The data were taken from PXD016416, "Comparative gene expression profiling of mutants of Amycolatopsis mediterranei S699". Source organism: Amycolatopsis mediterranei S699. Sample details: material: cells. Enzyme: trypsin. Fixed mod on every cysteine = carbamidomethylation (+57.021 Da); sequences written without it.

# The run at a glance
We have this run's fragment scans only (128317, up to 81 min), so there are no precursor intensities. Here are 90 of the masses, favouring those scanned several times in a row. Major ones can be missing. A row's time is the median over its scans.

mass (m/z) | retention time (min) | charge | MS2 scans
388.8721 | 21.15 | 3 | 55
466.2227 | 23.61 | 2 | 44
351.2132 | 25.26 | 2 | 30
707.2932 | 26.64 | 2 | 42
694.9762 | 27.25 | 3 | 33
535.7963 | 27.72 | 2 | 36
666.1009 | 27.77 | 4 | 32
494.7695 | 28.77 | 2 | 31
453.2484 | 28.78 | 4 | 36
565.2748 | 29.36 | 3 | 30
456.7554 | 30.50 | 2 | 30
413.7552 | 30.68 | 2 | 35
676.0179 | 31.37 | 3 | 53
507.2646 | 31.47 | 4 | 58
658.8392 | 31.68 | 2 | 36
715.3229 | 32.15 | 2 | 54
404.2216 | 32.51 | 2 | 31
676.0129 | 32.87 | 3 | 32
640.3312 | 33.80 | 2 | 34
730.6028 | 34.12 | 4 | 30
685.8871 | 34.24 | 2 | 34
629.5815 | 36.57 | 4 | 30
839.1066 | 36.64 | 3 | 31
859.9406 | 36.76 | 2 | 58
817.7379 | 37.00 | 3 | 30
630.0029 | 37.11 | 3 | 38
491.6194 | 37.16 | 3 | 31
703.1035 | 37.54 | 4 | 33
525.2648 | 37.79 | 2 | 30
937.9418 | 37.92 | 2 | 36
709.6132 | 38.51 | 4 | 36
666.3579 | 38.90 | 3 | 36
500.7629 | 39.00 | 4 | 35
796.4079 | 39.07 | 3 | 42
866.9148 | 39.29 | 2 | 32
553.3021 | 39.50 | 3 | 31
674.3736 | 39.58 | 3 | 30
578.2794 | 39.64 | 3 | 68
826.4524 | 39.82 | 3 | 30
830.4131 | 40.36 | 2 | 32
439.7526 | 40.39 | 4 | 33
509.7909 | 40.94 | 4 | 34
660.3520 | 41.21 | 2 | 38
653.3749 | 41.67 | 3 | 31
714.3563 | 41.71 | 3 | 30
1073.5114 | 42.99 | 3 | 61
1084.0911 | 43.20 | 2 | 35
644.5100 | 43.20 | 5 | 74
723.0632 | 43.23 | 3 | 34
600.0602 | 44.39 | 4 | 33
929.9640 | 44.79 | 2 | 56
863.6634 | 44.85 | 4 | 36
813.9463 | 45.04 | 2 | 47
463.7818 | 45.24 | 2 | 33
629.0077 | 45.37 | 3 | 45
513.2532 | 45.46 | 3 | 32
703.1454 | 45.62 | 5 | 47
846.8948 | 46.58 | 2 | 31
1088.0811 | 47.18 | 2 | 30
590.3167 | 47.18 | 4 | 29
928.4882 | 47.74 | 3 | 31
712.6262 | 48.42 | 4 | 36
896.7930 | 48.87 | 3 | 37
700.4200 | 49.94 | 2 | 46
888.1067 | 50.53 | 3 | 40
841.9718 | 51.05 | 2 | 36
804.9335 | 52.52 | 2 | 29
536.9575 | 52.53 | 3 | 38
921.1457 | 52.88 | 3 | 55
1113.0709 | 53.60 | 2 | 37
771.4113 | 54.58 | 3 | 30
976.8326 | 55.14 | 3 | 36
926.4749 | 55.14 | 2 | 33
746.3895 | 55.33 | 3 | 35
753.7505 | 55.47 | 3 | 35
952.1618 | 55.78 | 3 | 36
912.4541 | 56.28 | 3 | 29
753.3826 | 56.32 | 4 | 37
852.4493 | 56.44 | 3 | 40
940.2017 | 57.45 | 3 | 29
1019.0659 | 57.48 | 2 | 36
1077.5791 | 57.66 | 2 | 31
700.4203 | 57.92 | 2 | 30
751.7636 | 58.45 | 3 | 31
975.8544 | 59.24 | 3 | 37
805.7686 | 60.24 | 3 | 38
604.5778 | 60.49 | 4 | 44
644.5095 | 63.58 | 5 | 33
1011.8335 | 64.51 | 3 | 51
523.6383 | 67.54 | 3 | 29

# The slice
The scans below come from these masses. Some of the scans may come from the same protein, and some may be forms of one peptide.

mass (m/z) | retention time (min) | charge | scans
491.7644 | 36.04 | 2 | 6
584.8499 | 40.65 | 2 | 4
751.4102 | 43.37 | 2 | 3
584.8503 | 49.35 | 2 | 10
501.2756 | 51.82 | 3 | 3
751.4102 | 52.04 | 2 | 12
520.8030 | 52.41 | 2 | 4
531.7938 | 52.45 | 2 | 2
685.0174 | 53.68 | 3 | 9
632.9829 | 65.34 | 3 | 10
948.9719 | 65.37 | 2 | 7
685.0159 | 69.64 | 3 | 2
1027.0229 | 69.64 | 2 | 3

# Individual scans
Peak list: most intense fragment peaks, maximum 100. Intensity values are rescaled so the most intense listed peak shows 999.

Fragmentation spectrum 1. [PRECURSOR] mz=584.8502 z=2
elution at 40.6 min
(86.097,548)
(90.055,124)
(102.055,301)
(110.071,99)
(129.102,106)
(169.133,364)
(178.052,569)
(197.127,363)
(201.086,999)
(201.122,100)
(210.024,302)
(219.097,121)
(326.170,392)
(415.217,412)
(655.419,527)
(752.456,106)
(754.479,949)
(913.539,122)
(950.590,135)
Interpreted peaks: y(2)-18 = 201.09; b(7) = 754.48; imm(L/I) = 86.10; b(6) = 655.42; y(4) = 415.22; internal PVE = 326.17; internal VP-28 = 169.13; internal VP = 197.13; imm(E) = 102.06; b(9) = 950.59; y(1) = 90.06; y(2) = 219.10; internal TV = 201.12
Shortlist:
#1 KTVNIVVPVEA, 0.90
From: Large ribosomal subunit protein bL27 (rpmA, A0A9R0P377)

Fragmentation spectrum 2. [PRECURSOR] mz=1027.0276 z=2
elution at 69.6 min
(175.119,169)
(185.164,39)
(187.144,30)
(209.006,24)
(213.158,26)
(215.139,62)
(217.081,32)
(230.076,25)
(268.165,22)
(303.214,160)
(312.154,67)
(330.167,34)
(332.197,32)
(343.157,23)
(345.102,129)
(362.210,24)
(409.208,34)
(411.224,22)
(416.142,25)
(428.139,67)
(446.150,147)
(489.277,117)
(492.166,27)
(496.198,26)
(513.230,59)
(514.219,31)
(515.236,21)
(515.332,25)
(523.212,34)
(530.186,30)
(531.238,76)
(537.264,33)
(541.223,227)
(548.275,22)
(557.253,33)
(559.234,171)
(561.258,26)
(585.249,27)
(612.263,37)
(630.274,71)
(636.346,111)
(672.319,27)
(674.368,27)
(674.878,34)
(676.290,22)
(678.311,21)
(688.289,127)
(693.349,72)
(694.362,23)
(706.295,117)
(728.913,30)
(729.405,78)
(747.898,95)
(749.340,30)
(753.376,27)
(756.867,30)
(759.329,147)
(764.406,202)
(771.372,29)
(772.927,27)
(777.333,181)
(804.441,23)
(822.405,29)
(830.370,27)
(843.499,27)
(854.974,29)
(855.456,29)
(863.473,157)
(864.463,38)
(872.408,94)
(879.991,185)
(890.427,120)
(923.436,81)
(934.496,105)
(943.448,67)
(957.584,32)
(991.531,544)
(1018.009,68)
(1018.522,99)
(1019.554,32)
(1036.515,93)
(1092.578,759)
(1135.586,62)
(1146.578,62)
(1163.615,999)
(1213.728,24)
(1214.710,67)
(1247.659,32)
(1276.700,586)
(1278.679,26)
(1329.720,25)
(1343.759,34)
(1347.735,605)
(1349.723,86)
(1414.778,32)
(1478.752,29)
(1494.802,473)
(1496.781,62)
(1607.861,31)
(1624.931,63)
Interpreted peaks: y(11) = 1163.62; y(10) = 1092.58; y(13) = 1347.74; y(12) = 1276.70; y(9) = 991.53; y(14) = 1494.80; b(6)-18 = 541.22; y(6) = 764.41; b(8) = 777.33; b(6) = 559.23; y(1) = 175.12; y(2) = 303.21; y(7) = 863.47; b(5) = 446.15; b(8)-18 = 759.33; b(4) = 345.10; b(7)-18 = 688.29; b(9) = 890.43; b(7) = 706.30; y(4) = 489.28; y(5) = 636.35; y(8) = 934.50; y(14)^2 = 747.90; b(9)-18 = 872.41; a(6) = 531.24; prec-18^2 = 1018.01; internal DTL-18 = 312.15; b(5)-18 = 428.14; b(10)-18 = 943.45; y(11)-17 = 1146.58; internal TL = 215.14; internal DTL = 330.17; internal LFA = 332.20; internal DT = 217.08; a(8) = 749.34; internal TL-28 = 187.14; y(16)^2 = 854.97; y(13)^2 = 674.37; b(3) = 230.08; y(13)-18 = 1329.72; y(15)^2 = 804.44; a(7) = 678.31
Shortlist:
#1 GGDDTLFALATGAVQFGEKR, 0.90
From: Large ribosomal subunit protein bL27 (rpmA, A0A9R0P377)

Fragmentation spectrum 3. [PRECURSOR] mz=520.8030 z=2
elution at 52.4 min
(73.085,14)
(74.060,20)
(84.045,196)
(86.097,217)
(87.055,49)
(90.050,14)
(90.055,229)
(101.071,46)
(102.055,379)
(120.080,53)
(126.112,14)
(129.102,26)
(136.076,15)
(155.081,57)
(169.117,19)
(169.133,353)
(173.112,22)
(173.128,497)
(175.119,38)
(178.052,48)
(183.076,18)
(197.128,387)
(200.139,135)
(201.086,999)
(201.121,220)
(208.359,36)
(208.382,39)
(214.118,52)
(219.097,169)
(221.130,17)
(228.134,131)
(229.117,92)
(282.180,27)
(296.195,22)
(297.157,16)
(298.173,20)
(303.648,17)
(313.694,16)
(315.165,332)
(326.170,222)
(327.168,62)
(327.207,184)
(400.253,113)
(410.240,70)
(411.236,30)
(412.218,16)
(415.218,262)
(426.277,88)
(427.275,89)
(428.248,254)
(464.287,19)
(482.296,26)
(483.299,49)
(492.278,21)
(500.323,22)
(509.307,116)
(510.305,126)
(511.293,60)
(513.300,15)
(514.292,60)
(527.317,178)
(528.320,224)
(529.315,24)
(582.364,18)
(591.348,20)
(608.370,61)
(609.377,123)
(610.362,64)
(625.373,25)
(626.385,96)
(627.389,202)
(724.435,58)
Compared with scan 1, the neutral mass is about 128.09 Da lighter. Recurring here: that scan's y(1), y(2) and y(4). Shifted by that mass: that scan's b(6) to 527.32 (b(5) here), b(7) to 626.39 (b(6) here).
Interpreted peaks: y(2)-18 = 201.09; a(2) = 173.13; internal VP = 197.13; imm(E) = 102.06; internal VP-28 = 169.13; b(3) = 315.17; y(4) = 415.22; b(4) = 428.25; y(1) = 90.06; internal PVE = 326.17; b(2) = 201.12; imm(L/I) = 86.10; imm(E-18) = 84.05; b(5) = 527.32; y(2) = 219.10; internal NI-28 = 200.14; internal NI = 228.13; b(5)-18 = 509.31; a(4) = 400.25; b(6) = 626.39; internal VE = 229.12; b(4)-18 = 410.24; b(6)-18 = 608.37; internal VN = 214.12; imm(N) = 87.06; internal VVP = 296.20; a(1) = 74.06; b(3)-18 = 297.16
Shortlist:
#1 TVNIVVPVEA, 0.99
From: Large ribosomal subunit protein bL27 (rpmA, A0A9R0P377)

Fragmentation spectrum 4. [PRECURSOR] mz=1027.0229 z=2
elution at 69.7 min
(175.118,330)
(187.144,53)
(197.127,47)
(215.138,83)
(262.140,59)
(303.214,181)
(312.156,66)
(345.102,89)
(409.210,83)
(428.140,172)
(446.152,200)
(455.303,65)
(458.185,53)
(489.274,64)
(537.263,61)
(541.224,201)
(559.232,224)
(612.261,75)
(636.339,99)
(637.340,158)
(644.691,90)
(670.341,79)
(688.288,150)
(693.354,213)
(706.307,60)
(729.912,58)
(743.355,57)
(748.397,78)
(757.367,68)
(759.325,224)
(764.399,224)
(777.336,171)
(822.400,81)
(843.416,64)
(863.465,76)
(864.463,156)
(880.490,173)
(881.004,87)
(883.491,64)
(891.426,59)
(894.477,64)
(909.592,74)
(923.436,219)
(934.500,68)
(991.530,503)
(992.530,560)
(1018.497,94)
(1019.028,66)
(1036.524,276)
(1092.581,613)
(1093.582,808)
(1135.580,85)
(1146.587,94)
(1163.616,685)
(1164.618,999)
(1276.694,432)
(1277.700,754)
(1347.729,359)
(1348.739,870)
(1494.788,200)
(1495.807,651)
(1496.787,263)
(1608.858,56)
The same precursor as scan 2 and at about the same time. The peaks in common include that scan's y(7), y(8), y(9), y(10), y(11), y(12), y(13) and y(14).
Interpreted peaks: y(10)+i = 1093.58; y(11) = 1163.62; y(10) = 1092.58; y(9)+i = 992.53; y(9) = 991.53; y(12) = 1276.69; y(13) = 1347.73; y(1) = 175.12; b(8)-18 = 759.33; b(6) = 559.23; y(6) = 764.40; b(6)-18 = 541.22; y(14) = 1494.79; b(5) = 446.15; y(2) = 303.21; b(5)-18 = 428.14; b(8) = 777.34; b(7)-18 = 688.29; y(5) = 636.34; y(11)-17 = 1146.59; prec-17^2 = 1018.50; b(4) = 345.10; internal TL = 215.14; y(7) = 863.47; y(8) = 934.50; y(4) = 489.27; b(7) = 706.31; internal TL-28 = 187.14; internal TL-18 = 197.13
Shortlist:
#1 GGDDTLFALATGAVQFGEKR, 0.99
From: Large ribosomal subunit protein bL27 (rpmA, A0A9R0P377)

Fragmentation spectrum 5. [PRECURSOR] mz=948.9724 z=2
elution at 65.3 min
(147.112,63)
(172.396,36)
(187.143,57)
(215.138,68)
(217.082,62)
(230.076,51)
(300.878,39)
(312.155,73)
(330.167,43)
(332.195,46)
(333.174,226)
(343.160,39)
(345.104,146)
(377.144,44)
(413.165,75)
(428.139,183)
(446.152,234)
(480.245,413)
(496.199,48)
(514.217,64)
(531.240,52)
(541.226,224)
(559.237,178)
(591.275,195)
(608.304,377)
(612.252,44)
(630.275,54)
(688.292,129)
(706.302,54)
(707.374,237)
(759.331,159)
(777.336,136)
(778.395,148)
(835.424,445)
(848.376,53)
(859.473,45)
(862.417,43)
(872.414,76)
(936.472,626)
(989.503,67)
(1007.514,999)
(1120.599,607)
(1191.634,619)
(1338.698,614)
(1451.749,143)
Against scan 4, this peptide measures about 156.10 Da lighter. Recurring here: scan 4's b(4), b(5), b(6), b(7) and b(8). Moved by the same mass: scan 4's y(2) to 147.11 (y(1) here), y(4) to 333.17 (y(3) here), y(5) to 480.25 (y(4) here), y(6) to 608.30 (y(5) here), y(7) to 707.37 (y(6) here).
Interpreted peaks: y(10) = 1007.51; y(9) = 936.47; y(12) = 1191.63; y(13) = 1338.70; y(11) = 1120.60; y(8) = 835.42; y(4) = 480.25; y(5) = 608.30; y(6) = 707.37; b(5) = 446.15; y(3) = 333.17; b(6)-18 = 541.23; y(5)-17 = 591.28; b(5)-18 = 428.14; b(6) = 559.24; b(8)-18 = 759.33; b(4) = 345.10; b(8) = 777.34; b(7)-18 = 688.29; b(9)-18 = 872.41; internal DTL-18 = 312.16; internal TL = 215.14; y(10)-18 = 989.50; y(1) = 147.11; internal DT = 217.08; internal TL-28 = 187.14; b(7) = 706.30; a(6) = 531.24; b(3) = 230.08; internal LFA = 332.20; internal DTL = 330.17
Shortlist:
#1 GGDDTLFALATGAVQFGEK, 0.99
From: Large ribosomal subunit protein bL27 (rpmA, A0A9R0P377)

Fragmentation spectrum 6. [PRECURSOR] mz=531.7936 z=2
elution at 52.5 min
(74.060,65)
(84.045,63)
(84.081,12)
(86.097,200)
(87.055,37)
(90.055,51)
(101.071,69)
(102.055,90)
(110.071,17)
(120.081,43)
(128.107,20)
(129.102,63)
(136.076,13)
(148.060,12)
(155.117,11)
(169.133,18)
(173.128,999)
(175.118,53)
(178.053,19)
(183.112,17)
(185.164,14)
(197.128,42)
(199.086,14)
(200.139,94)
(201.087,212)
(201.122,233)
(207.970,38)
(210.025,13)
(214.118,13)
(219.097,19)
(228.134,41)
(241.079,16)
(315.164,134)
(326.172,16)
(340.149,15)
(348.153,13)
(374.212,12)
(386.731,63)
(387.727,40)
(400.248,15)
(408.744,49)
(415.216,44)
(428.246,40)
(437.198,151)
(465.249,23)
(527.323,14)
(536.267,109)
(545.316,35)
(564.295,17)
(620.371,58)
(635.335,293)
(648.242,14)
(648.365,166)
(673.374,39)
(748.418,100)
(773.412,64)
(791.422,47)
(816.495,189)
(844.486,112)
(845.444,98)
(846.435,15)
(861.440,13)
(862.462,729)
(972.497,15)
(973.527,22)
Compared with scan 3, this peptide measures about 21.98 Da heavier. Shared peaks include scan 3's b(2), b(3), b(4) and y(1). Moved by the same mass: scan 3's y(2) to 241.08, y(4) to 437.20.
Interpreted peaks: a(2) = 173.13; y(8) = 862.46; y(6) = 635.34; b(2) = 201.12; imm(L/I) = 86.10; y(4) = 437.20; b(3) = 315.16; y(5) = 536.27; y(7) = 748.42; internal NI-28 = 200.14; a(1) = 74.06; y(1) = 90.06; internal VP = 197.13; internal NI = 228.13; b(4) = 428.25; imm(N) = 87.06; b(9) = 973.53; internal VP-28 = 169.13; b(2)-18 = 183.11; y(2) = 241.08; y(3) = 340.15; internal VN = 214.12; internal PVE(na) = 348.15
Shortlist:
#1 TVNIVVPVEA plus a sodium ion in place of a proton (+21.982 Da), site not determined, 0.90
From: Large ribosomal subunit protein bL27 (rpmA, A0A9R0P377)

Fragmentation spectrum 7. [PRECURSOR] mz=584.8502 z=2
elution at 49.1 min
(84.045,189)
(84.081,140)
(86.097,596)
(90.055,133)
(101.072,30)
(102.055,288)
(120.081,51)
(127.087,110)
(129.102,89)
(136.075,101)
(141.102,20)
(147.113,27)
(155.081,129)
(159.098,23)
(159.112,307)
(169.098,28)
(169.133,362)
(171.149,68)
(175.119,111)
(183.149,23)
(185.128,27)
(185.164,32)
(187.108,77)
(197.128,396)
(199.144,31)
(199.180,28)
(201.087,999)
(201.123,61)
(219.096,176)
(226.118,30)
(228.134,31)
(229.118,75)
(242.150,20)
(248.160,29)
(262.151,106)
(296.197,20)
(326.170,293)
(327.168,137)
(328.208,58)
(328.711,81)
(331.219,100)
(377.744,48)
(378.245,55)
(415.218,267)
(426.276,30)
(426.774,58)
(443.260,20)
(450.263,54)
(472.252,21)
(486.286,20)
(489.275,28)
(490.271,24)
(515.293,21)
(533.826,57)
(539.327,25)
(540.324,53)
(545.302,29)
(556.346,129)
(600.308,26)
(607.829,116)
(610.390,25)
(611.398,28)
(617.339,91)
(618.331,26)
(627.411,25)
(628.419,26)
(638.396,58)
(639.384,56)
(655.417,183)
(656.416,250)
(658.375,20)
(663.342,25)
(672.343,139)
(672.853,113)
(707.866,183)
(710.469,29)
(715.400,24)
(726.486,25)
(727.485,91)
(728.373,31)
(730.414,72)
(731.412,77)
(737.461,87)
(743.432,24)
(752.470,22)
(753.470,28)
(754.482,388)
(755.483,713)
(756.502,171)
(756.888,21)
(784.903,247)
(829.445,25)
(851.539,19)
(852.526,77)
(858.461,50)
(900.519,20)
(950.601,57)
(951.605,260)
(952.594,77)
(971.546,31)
The same precursor as scan 1, but 8 min later. Shared peaks include that scan's b(6), b(7), b(9), y(1), y(2) and y(4).
Interpreted peaks: y(2)-18 = 201.09; imm(L/I) = 86.10; b(7) = 754.48; internal PVE = 326.17; imm(E) = 102.06; y(4) = 415.22; imm(E-18) = 84.05; b(6) = 655.42; y(2) = 219.10; imm(K-17) = 84.08; y(1) = 90.06; b(5) = 556.35; b(7)-17 = 737.46; b(6)-17 = 638.40; b(6)^2 = 328.21; b(9) = 950.60; b(10)^2 = 540.32; b(7)^2 = 377.74; b(8)^2 = 426.28; a(7) = 726.49; b(5)-17 = 539.33; b(4) = 443.26; internal VVP = 296.20; b(8) = 851.54
Shortlist:
#1 KTVNIVVPVEA, 0.99
From: Large ribosomal subunit protein bL27 (rpmA, A0A9R0P377)

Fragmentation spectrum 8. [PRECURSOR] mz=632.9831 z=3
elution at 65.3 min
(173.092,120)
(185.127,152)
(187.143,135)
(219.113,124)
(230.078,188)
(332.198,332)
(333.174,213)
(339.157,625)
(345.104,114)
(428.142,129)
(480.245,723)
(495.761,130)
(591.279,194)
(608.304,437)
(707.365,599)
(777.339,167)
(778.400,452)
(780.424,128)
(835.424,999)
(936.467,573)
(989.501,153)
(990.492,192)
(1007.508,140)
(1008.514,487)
Same neutral mass as scan 5, at another charge and at about the same time. The peaks in common include scan 5's b(8), y(3), y(4), y(5), y(6), y(8), y(9) and y(10).
Interpreted peaks: y(8) = 835.42; y(4) = 480.25; y(6) = 707.37; y(9) = 936.47; y(7) = 778.40; y(5) = 608.30; y(3) = 333.17; y(5)-17 = 591.28; y(10)-17 = 990.49; b(3) = 230.08; b(8) = 777.34; y(10)-18 = 989.50; internal AL = 185.13; y(10) = 1007.51; b(5)-18 = 428.14; internal FA = 219.11; internal AT = 173.09; b(4) = 345.10
Shortlist:
#1 GGDDTLFALATGAVQFGEK, 0.99
From: Large ribosomal subunit protein bL27 (rpmA, A0A9R0P377)

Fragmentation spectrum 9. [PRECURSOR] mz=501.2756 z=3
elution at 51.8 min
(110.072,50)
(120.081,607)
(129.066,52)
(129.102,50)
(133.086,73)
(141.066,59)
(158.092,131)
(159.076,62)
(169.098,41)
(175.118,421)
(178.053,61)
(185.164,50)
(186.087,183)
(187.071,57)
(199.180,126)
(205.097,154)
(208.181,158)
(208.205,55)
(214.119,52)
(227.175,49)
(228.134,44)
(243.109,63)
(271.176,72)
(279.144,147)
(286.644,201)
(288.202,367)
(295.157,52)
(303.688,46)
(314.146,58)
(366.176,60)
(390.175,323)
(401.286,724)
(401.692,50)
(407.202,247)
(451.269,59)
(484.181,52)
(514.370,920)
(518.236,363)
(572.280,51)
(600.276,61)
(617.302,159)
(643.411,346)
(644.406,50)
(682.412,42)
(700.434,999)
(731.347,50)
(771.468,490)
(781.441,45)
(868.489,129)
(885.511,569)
Interpreted peaks: y(6) = 700.43; y(4) = 514.37; y(3) = 401.29; imm(F) = 120.08; y(8) = 885.51; y(7) = 771.47; y(1) = 175.12; y(2) = 288.20; b(5) = 518.24; y(5) = 643.41; b(4) = 390.18; internal GQ = 186.09; b(6) = 617.30; b(2) = 205.10; y(1)-17 = 158.09; y(8)-17 = 868.49; internal IL-28 = 199.18; y(2)-17 = 271.18; internal GGQ = 243.11; internal GE-28 = 159.08; b(6)-17 = 600.28; internal GQQ = 314.15; internal GE = 187.07; internal AG = 129.07; internal VN = 214.12; b(7) = 731.35; internal IL = 227.18; internal QV = 228.13
Shortlist:
#1 FGGQQVNAGEILIR, 0.99
From: Large ribosomal subunit protein bL27 (rpmA, A0A9R0P377)

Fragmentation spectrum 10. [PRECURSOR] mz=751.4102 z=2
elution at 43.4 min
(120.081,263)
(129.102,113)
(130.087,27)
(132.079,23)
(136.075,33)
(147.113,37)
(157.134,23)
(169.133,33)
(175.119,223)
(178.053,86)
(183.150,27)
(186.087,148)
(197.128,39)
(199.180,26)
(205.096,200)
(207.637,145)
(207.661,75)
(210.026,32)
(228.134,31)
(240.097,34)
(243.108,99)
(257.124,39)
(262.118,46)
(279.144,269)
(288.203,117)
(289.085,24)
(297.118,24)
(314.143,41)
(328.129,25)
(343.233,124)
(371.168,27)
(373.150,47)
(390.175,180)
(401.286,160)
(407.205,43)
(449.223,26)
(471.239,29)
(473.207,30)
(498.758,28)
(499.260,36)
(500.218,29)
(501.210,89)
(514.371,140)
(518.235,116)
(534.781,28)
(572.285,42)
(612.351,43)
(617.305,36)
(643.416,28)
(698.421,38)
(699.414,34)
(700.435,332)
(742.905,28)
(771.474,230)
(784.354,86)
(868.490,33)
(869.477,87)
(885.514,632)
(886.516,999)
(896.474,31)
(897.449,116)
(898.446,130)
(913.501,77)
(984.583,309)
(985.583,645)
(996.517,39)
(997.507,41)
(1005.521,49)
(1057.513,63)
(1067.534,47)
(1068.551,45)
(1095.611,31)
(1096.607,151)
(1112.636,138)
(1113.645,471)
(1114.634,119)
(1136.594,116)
The same neutral mass as scan 9, in a different charge state, but 8 min earlier. Shared peaks include that scan's y(1), y(2), y(3), y(4), y(5), y(6), y(7) and y(8).
Interpreted peaks: y(8) = 885.51; y(6) = 700.44; y(9) = 984.58; imm(F) = 120.08; y(7) = 771.47; y(1) = 175.12; b(2) = 205.10; b(4) = 390.18; y(3) = 401.29; y(4) = 514.37; y(10) = 1112.64; y(2) = 288.20; b(5) = 518.24; internal GGQ = 243.11; b(5)-17 = 501.21; b(4)-17 = 373.15; b(3) = 262.12; internal GQQ = 314.14; b(6) = 617.31; y(8)-17 = 868.49; y(10)-17 = 1095.61; b(5)-18 = 500.22; prec-17^2 = 742.91; y(5) = 643.42; internal GGQQ = 371.17
Shortlist:
#1 FGGQQVNAGEILIR, 0.99
From: Large ribosomal subunit protein bL27 (rpmA, A0A9R0P377)

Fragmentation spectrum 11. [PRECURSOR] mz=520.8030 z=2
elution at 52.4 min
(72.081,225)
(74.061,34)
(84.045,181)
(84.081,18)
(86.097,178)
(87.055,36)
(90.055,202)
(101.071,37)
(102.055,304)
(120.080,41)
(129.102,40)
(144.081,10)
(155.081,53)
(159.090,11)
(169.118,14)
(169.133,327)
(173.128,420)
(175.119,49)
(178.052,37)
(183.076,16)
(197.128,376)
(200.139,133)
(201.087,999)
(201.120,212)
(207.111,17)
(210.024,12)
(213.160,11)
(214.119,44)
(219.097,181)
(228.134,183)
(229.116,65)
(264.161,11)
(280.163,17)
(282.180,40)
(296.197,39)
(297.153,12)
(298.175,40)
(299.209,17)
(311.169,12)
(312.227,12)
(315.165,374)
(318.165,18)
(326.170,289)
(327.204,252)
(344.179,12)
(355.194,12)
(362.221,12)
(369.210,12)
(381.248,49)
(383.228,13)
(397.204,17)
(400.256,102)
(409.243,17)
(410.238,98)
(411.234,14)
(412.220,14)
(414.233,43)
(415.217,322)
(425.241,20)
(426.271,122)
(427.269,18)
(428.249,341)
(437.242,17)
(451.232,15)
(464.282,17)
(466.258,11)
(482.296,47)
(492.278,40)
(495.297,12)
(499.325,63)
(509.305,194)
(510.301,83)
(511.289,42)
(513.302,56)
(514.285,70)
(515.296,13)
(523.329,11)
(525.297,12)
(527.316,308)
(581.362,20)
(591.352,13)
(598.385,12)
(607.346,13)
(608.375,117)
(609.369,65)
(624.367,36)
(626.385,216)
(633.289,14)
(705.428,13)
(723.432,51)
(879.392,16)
Same precursor as scan 3 and at about the same time. The peaks in common include that scan's b(2), b(3), b(4), b(5), b(6), y(1), y(2) and y(4).
Interpreted peaks: y(2)-18 = 201.09; a(2) = 173.13; internal VP = 197.13; b(3) = 315.17; b(4) = 428.25; internal VP-28 = 169.13; y(4) = 415.22; b(5) = 527.32; imm(E) = 102.06; internal PVE = 326.17; internal VNI = 327.20; imm(V) = 72.08; b(6) = 626.39; b(2) = 201.12; y(1) = 90.06; b(5)-18 = 509.31; internal NI = 228.13; y(2) = 219.10; imm(E-18) = 84.05; imm(L/I) = 86.10; internal NI-28 = 200.14; internal VNIV = 426.27; b(6)-18 = 608.38; a(4) = 400.26; b(4)-18 = 410.24; y(5) = 514.29; internal VE = 229.12; a(5) = 499.33; b(7) = 723.43; internal VN = 214.12; internal VVP = 296.20; imm(N) = 87.06; a(1) = 74.06; internal VPVE = 425.24; y(3) = 318.17; y(4)-18 = 397.20; b(7)-18 = 705.43; internal IVV = 312.23; b(3)-18 = 297.15; internal IV = 213.16
Shortlist:
#1 TVNIVVPVEA, 0.99
From: Large ribosomal subunit protein bL27 (rpmA, A0A9R0P377)

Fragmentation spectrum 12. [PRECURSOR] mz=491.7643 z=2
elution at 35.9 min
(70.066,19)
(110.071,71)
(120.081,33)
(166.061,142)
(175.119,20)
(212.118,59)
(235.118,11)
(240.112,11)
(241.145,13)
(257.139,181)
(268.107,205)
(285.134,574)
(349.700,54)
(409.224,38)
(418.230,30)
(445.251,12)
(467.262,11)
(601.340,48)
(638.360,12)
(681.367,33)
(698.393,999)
Interpreted peaks: y(7) = 698.39; b(2) = 285.13; a(2) = 257.14; imm(H) = 110.07; y(7)^2 = 349.70; y(6) = 601.34; y(7)-17 = 681.37; imm(F) = 120.08; y(8)^2 = 418.23; y(1) = 175.12; imm(P) = 70.07; y(4) = 445.25; internal PGVNV = 467.26; internal HP = 235.12
Shortlist:
#1 FHPGVNVGR, 0.99
From: Large ribosomal subunit protein bL27 (rpmA, A0A9R0P377)

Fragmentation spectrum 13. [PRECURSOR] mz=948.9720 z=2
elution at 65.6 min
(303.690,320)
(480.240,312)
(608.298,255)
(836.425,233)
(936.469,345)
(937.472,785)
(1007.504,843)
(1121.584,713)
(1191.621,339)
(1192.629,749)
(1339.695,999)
Same precursor as scan 5 and at about the same time. The peaks in common include scan 5's y(4), y(5), y(9), y(10) and y(12).
Interpreted peaks: y(10) = 1007.50; y(9) = 936.47; y(12) = 1191.62; y(4) = 480.24; y(5) = 608.30
Shortlist:
#1 GGDDTLFALATGAVQFGEK, 0.90
From: Large ribosomal subunit protein bL27 (rpmA, A0A9R0P377)

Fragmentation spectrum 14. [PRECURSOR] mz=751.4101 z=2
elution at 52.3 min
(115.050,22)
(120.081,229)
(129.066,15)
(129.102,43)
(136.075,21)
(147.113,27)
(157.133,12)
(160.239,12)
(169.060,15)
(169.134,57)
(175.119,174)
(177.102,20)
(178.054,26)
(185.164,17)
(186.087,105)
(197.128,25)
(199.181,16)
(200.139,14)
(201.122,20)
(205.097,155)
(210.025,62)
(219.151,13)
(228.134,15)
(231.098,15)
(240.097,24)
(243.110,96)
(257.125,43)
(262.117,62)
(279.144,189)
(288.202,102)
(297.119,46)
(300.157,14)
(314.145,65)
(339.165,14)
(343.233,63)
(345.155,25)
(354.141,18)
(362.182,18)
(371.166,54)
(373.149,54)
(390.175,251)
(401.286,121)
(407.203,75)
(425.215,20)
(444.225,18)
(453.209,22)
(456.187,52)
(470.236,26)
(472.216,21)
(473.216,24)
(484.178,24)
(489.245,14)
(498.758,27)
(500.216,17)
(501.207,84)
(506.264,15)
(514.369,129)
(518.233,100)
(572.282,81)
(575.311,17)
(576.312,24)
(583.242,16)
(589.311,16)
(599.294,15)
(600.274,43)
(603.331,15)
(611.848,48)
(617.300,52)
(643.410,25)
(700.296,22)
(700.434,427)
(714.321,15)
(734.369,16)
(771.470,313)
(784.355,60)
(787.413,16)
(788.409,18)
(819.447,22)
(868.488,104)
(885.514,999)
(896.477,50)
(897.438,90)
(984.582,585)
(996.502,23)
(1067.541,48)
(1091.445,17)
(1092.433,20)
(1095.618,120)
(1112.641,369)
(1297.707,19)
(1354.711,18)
The same precursor as scan 10, but 9 min later. The peaks in common include that scan's y(3), y(4), y(5), y(6), y(7), y(8), y(9) and y(10).
Interpreted peaks: y(8) = 885.51; y(9) = 984.58; y(6) = 700.43; y(10) = 1112.64; y(7) = 771.47; b(4) = 390.18; imm(F) = 120.08; y(1) = 175.12; b(2) = 205.10; y(4) = 514.37; y(3) = 401.29; y(10)-17 = 1095.62; internal GQ = 186.09; y(8)-17 = 868.49; y(2) = 288.20; b(5) = 518.23; internal GGQ = 243.11; b(5)-17 = 501.21; internal GQQ = 314.15; b(3) = 262.12; internal GGQQ = 371.17; b(4)-17 = 373.15; b(6) = 617.30; y(11)-18^2 = 611.85; internal QQ = 257.13; b(6)-17 = 600.27; internal QQVN = 470.24; y(5) = 643.41; internal GG = 115.05; a(2) = 177.10; y(12) = 1297.71; a(4) = 362.18; a(6) = 589.31; internal QV = 228.13; b(6)-18 = 599.29; b(7)-17 = 714.32; internal AG = 129.07; internal QV-28 = 200.14; internal GEI = 300.16
Shortlist:
#1 FGGQQVNAGEILIR, 0.99
From: Large ribosomal subunit protein bL27 (rpmA, A0A9R0P377)

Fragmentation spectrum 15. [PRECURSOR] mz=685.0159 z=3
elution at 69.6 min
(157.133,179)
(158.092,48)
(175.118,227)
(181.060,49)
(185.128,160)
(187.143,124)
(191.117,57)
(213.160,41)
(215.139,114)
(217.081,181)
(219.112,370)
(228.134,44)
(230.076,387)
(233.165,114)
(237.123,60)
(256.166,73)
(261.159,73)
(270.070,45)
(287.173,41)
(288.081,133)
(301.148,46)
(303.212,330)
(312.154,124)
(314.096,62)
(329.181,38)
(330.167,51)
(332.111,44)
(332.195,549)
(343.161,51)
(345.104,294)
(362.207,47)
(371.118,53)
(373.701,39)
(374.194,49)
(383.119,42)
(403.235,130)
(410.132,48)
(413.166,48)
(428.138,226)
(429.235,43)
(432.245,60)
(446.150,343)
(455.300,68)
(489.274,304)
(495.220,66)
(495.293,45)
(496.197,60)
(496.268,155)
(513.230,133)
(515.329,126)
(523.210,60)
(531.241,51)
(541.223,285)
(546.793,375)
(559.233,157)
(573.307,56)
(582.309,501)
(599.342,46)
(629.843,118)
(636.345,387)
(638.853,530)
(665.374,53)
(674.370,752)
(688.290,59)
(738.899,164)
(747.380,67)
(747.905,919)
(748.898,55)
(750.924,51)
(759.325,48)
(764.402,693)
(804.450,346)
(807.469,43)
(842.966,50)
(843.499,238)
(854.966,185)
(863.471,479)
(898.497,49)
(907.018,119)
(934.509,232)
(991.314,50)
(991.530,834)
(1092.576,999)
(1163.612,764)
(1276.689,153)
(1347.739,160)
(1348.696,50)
Same neutral mass as scan 4, in a different charge state and at about the same time. Recurring here: scan 4's y(6), y(7), y(8), y(9), y(10), y(11), y(12) and y(13).
Interpreted peaks: y(10) = 1092.58; y(14)^2 = 747.91; y(9) = 991.53; y(11) = 1163.61; y(13)^2 = 674.37; y(6) = 764.40; internal LFA = 332.20; y(12)^2 = 638.85; y(11)^2 = 582.31; y(7) = 863.47; b(3) = 230.08; y(5) = 636.35; y(10)^2 = 546.79; internal FA = 219.11; y(15)^2 = 804.45; b(5) = 446.15; y(2) = 303.21; y(4) = 489.27; b(4) = 345.10; b(6)-18 = 541.22; y(8) = 934.51; y(1) = 175.12; b(5)-18 = 428.14; y(16)^2 = 854.97; internal DT = 217.08; internal AL-28 = 157.13; y(14)-18^2 = 738.90; internal AL = 185.13; y(13) = 1347.74; b(6) = 559.23; y(9)^2 = 496.27; y(12) = 1276.69; internal GDD = 288.08; internal FALA = 403.24; internal DTL-18 = 312.15; internal TL-28 = 187.14; y(12)-18^2 = 629.84; internal TL = 215.14; internal LF-28 = 233.17; internal ALA = 256.17; internal LF = 261.16; y(6)-17 = 747.38; b(7)-18 = 688.29; internal FA-28 = 191.12; y(11)-18^2 = 573.31; a(6) = 531.24; internal DTL = 330.17; y(6)-17^2 = 374.19; y(1)-17 = 158.09; b(8)-18 = 759.33; internal TLF = 362.21; internal ATGA = 301.15; internal VQ = 228.13; y(6)-18^2 = 373.70; internal TGAV = 329.18
Shortlist:
#1 GGDDTLFALATGAVQFGEKR, 0.99
From: Large ribosomal subunit protein bL27 (rpmA, A0A9R0P377)

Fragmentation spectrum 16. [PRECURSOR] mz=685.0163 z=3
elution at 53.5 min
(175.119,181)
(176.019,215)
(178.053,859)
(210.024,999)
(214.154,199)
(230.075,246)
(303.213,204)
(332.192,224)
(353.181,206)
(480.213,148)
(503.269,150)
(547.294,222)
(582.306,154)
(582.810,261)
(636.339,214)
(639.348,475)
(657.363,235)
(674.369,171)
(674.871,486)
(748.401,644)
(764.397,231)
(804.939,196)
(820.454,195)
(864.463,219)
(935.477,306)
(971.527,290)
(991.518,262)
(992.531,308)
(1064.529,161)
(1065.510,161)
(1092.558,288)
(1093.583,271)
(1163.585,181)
Same precursor as scan 15, but 16 min earlier. Shared peaks include scan 15's y(1), y(2), y(5), y(6), y(9), y(10), y(11)^2 and y(13)^2.
Interpreted peaks: y(9)+i = 992.53; y(10) = 1092.56; y(9) = 991.52; b(3) = 230.08; y(6) = 764.40; internal LFA = 332.19; y(5) = 636.34; y(2) = 303.21; y(1) = 175.12; y(11) = 1163.59; y(13)^2 = 674.37; y(11)^2 = 582.31
Shortlist:
#1 GGDDTLFALATGAVQFGEKR, 0.90
From: Large ribosomal subunit protein bL27 (rpmA, A0A9R0P377)

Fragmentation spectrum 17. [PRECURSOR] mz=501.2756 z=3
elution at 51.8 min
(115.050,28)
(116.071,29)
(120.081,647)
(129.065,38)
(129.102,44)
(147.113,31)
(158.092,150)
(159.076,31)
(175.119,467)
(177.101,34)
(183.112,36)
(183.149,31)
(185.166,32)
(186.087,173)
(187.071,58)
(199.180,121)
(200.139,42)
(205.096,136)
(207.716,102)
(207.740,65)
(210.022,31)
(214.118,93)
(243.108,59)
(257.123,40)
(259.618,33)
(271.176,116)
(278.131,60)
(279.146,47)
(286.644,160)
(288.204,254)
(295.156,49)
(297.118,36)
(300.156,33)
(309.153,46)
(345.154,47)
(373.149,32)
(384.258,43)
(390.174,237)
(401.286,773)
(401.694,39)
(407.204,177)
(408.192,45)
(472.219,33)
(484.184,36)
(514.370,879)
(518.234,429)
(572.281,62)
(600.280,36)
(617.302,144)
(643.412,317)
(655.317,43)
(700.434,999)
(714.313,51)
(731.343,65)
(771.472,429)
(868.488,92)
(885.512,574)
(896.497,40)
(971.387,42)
The same precursor as scan 9 and at about the same time. Shared peaks include scan 9's y(1), y(2), y(3), y(4), y(5), y(6), y(7) and y(8).
Interpreted peaks: y(6) = 700.43; y(4) = 514.37; y(3) = 401.29; imm(F) = 120.08; y(8) = 885.51; y(1) = 175.12; b(5) = 518.23; y(7) = 771.47; y(5) = 643.41; y(2) = 288.20; b(4) = 390.17; internal GQ = 186.09; y(1)-17 = 158.09; b(6) = 617.30; b(2) = 205.10; y(2)-17 = 271.18; internal VN = 214.12; y(8)-17 = 868.49; b(7) = 731.34; internal GGQ = 243.11; internal GE = 187.07; b(7)-17 = 714.31; y(3)-17 = 384.26; internal QQ = 257.12; internal AG = 129.07; b(6)-17 = 600.28; a(2) = 177.10; internal GEI = 300.16; b(4)-17 = 373.15; internal GE-28 = 159.08; internal GG = 115.05
Shortlist:
#1 FGGQQVNAGEILIR, 0.99
From: Large ribosomal subunit protein bL27 (rpmA, A0A9R0P377)

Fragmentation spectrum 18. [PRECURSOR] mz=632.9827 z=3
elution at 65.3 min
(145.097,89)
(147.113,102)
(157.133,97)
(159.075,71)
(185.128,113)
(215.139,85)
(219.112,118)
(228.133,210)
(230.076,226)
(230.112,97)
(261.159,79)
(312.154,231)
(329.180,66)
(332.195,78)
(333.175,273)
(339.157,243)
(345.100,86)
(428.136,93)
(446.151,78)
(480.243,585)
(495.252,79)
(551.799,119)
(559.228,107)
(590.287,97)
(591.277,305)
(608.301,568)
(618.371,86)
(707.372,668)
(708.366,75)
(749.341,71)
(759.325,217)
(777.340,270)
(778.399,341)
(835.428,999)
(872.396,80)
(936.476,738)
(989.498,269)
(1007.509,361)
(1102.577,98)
Same precursor as scan 8 and at about the same time. Recurring here: scan 8's y(3), y(4), y(5), y(6), y(7), y(8), y(9) and y(10).
Interpreted peaks: y(8) = 835.43; y(9) = 936.48; y(6) = 707.37; y(4) = 480.24; y(5) = 608.30; y(10) = 1007.51; y(7) = 778.40; y(5)-17 = 591.28; y(3) = 333.18; b(8) = 777.34; y(10)-18 = 989.50; b(3) = 230.08; b(8)-18 = 759.33; internal VQ = 228.13; y(11)-18^2 = 551.80; internal FA = 219.11; internal AL = 185.13; b(6) = 559.23; y(1) = 147.11; y(11)-18 = 1102.58; internal AL-28 = 157.13; y(5)-18 = 590.29; internal ATG = 230.11; b(5)-18 = 428.14; b(4) = 345.10; internal TL = 215.14; internal LF = 261.16; y(10)-18^2 = 495.25; b(5) = 446.15; internal LFA = 332.20; internal TG = 159.08; a(8) = 749.34; internal TGAV = 329.18
Shortlist:
#1 GGDDTLFALATGAVQFGEK, 0.99
From: Large ribosomal subunit protein bL27 (rpmA, A0A9R0P377)

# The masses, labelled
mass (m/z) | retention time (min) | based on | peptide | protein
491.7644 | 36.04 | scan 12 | FHPGVNVGR | rpmA
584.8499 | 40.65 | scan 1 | KTVNIVVPVEA | rpmA
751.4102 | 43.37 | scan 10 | FGGQQVNAGEILIR | rpmA
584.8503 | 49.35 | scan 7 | KTVNIVVPVEA | rpmA
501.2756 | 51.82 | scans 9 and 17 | FGGQQVNAGEILIR | rpmA
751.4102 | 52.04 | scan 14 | FGGQQVNAGEILIR | rpmA
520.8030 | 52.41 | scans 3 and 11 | TVNIVVPVEA | rpmA
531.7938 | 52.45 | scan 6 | TVNIVVPVEA, carrying a sodium ion in place of a proton (+21.982 Da) at an undetermined site | rpmA
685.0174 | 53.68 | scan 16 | GGDDTLFALATGAVQFGEKR | rpmA
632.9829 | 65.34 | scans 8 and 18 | GGDDTLFALATGAVQFGEK | rpmA
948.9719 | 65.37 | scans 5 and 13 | GGDDTLFALATGAVQFGEK | rpmA
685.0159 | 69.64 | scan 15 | GGDDTLFALATGAVQFGEKR | rpmA
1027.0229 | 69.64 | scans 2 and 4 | GGDDTLFALATGAVQFGEKR | rpmA

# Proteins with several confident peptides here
- Scans 1, 2, 3, 4, 5, 6, 7, 8, 9, 10, 11, 12, 13, 14, 15, 16, 17 and 18: 6 peptides of Large ribosomal subunit protein bL27 (rpmA, A0A9R0P377). These scans cover residues 26-39, 45-73 and 76-86 of its 86 residues.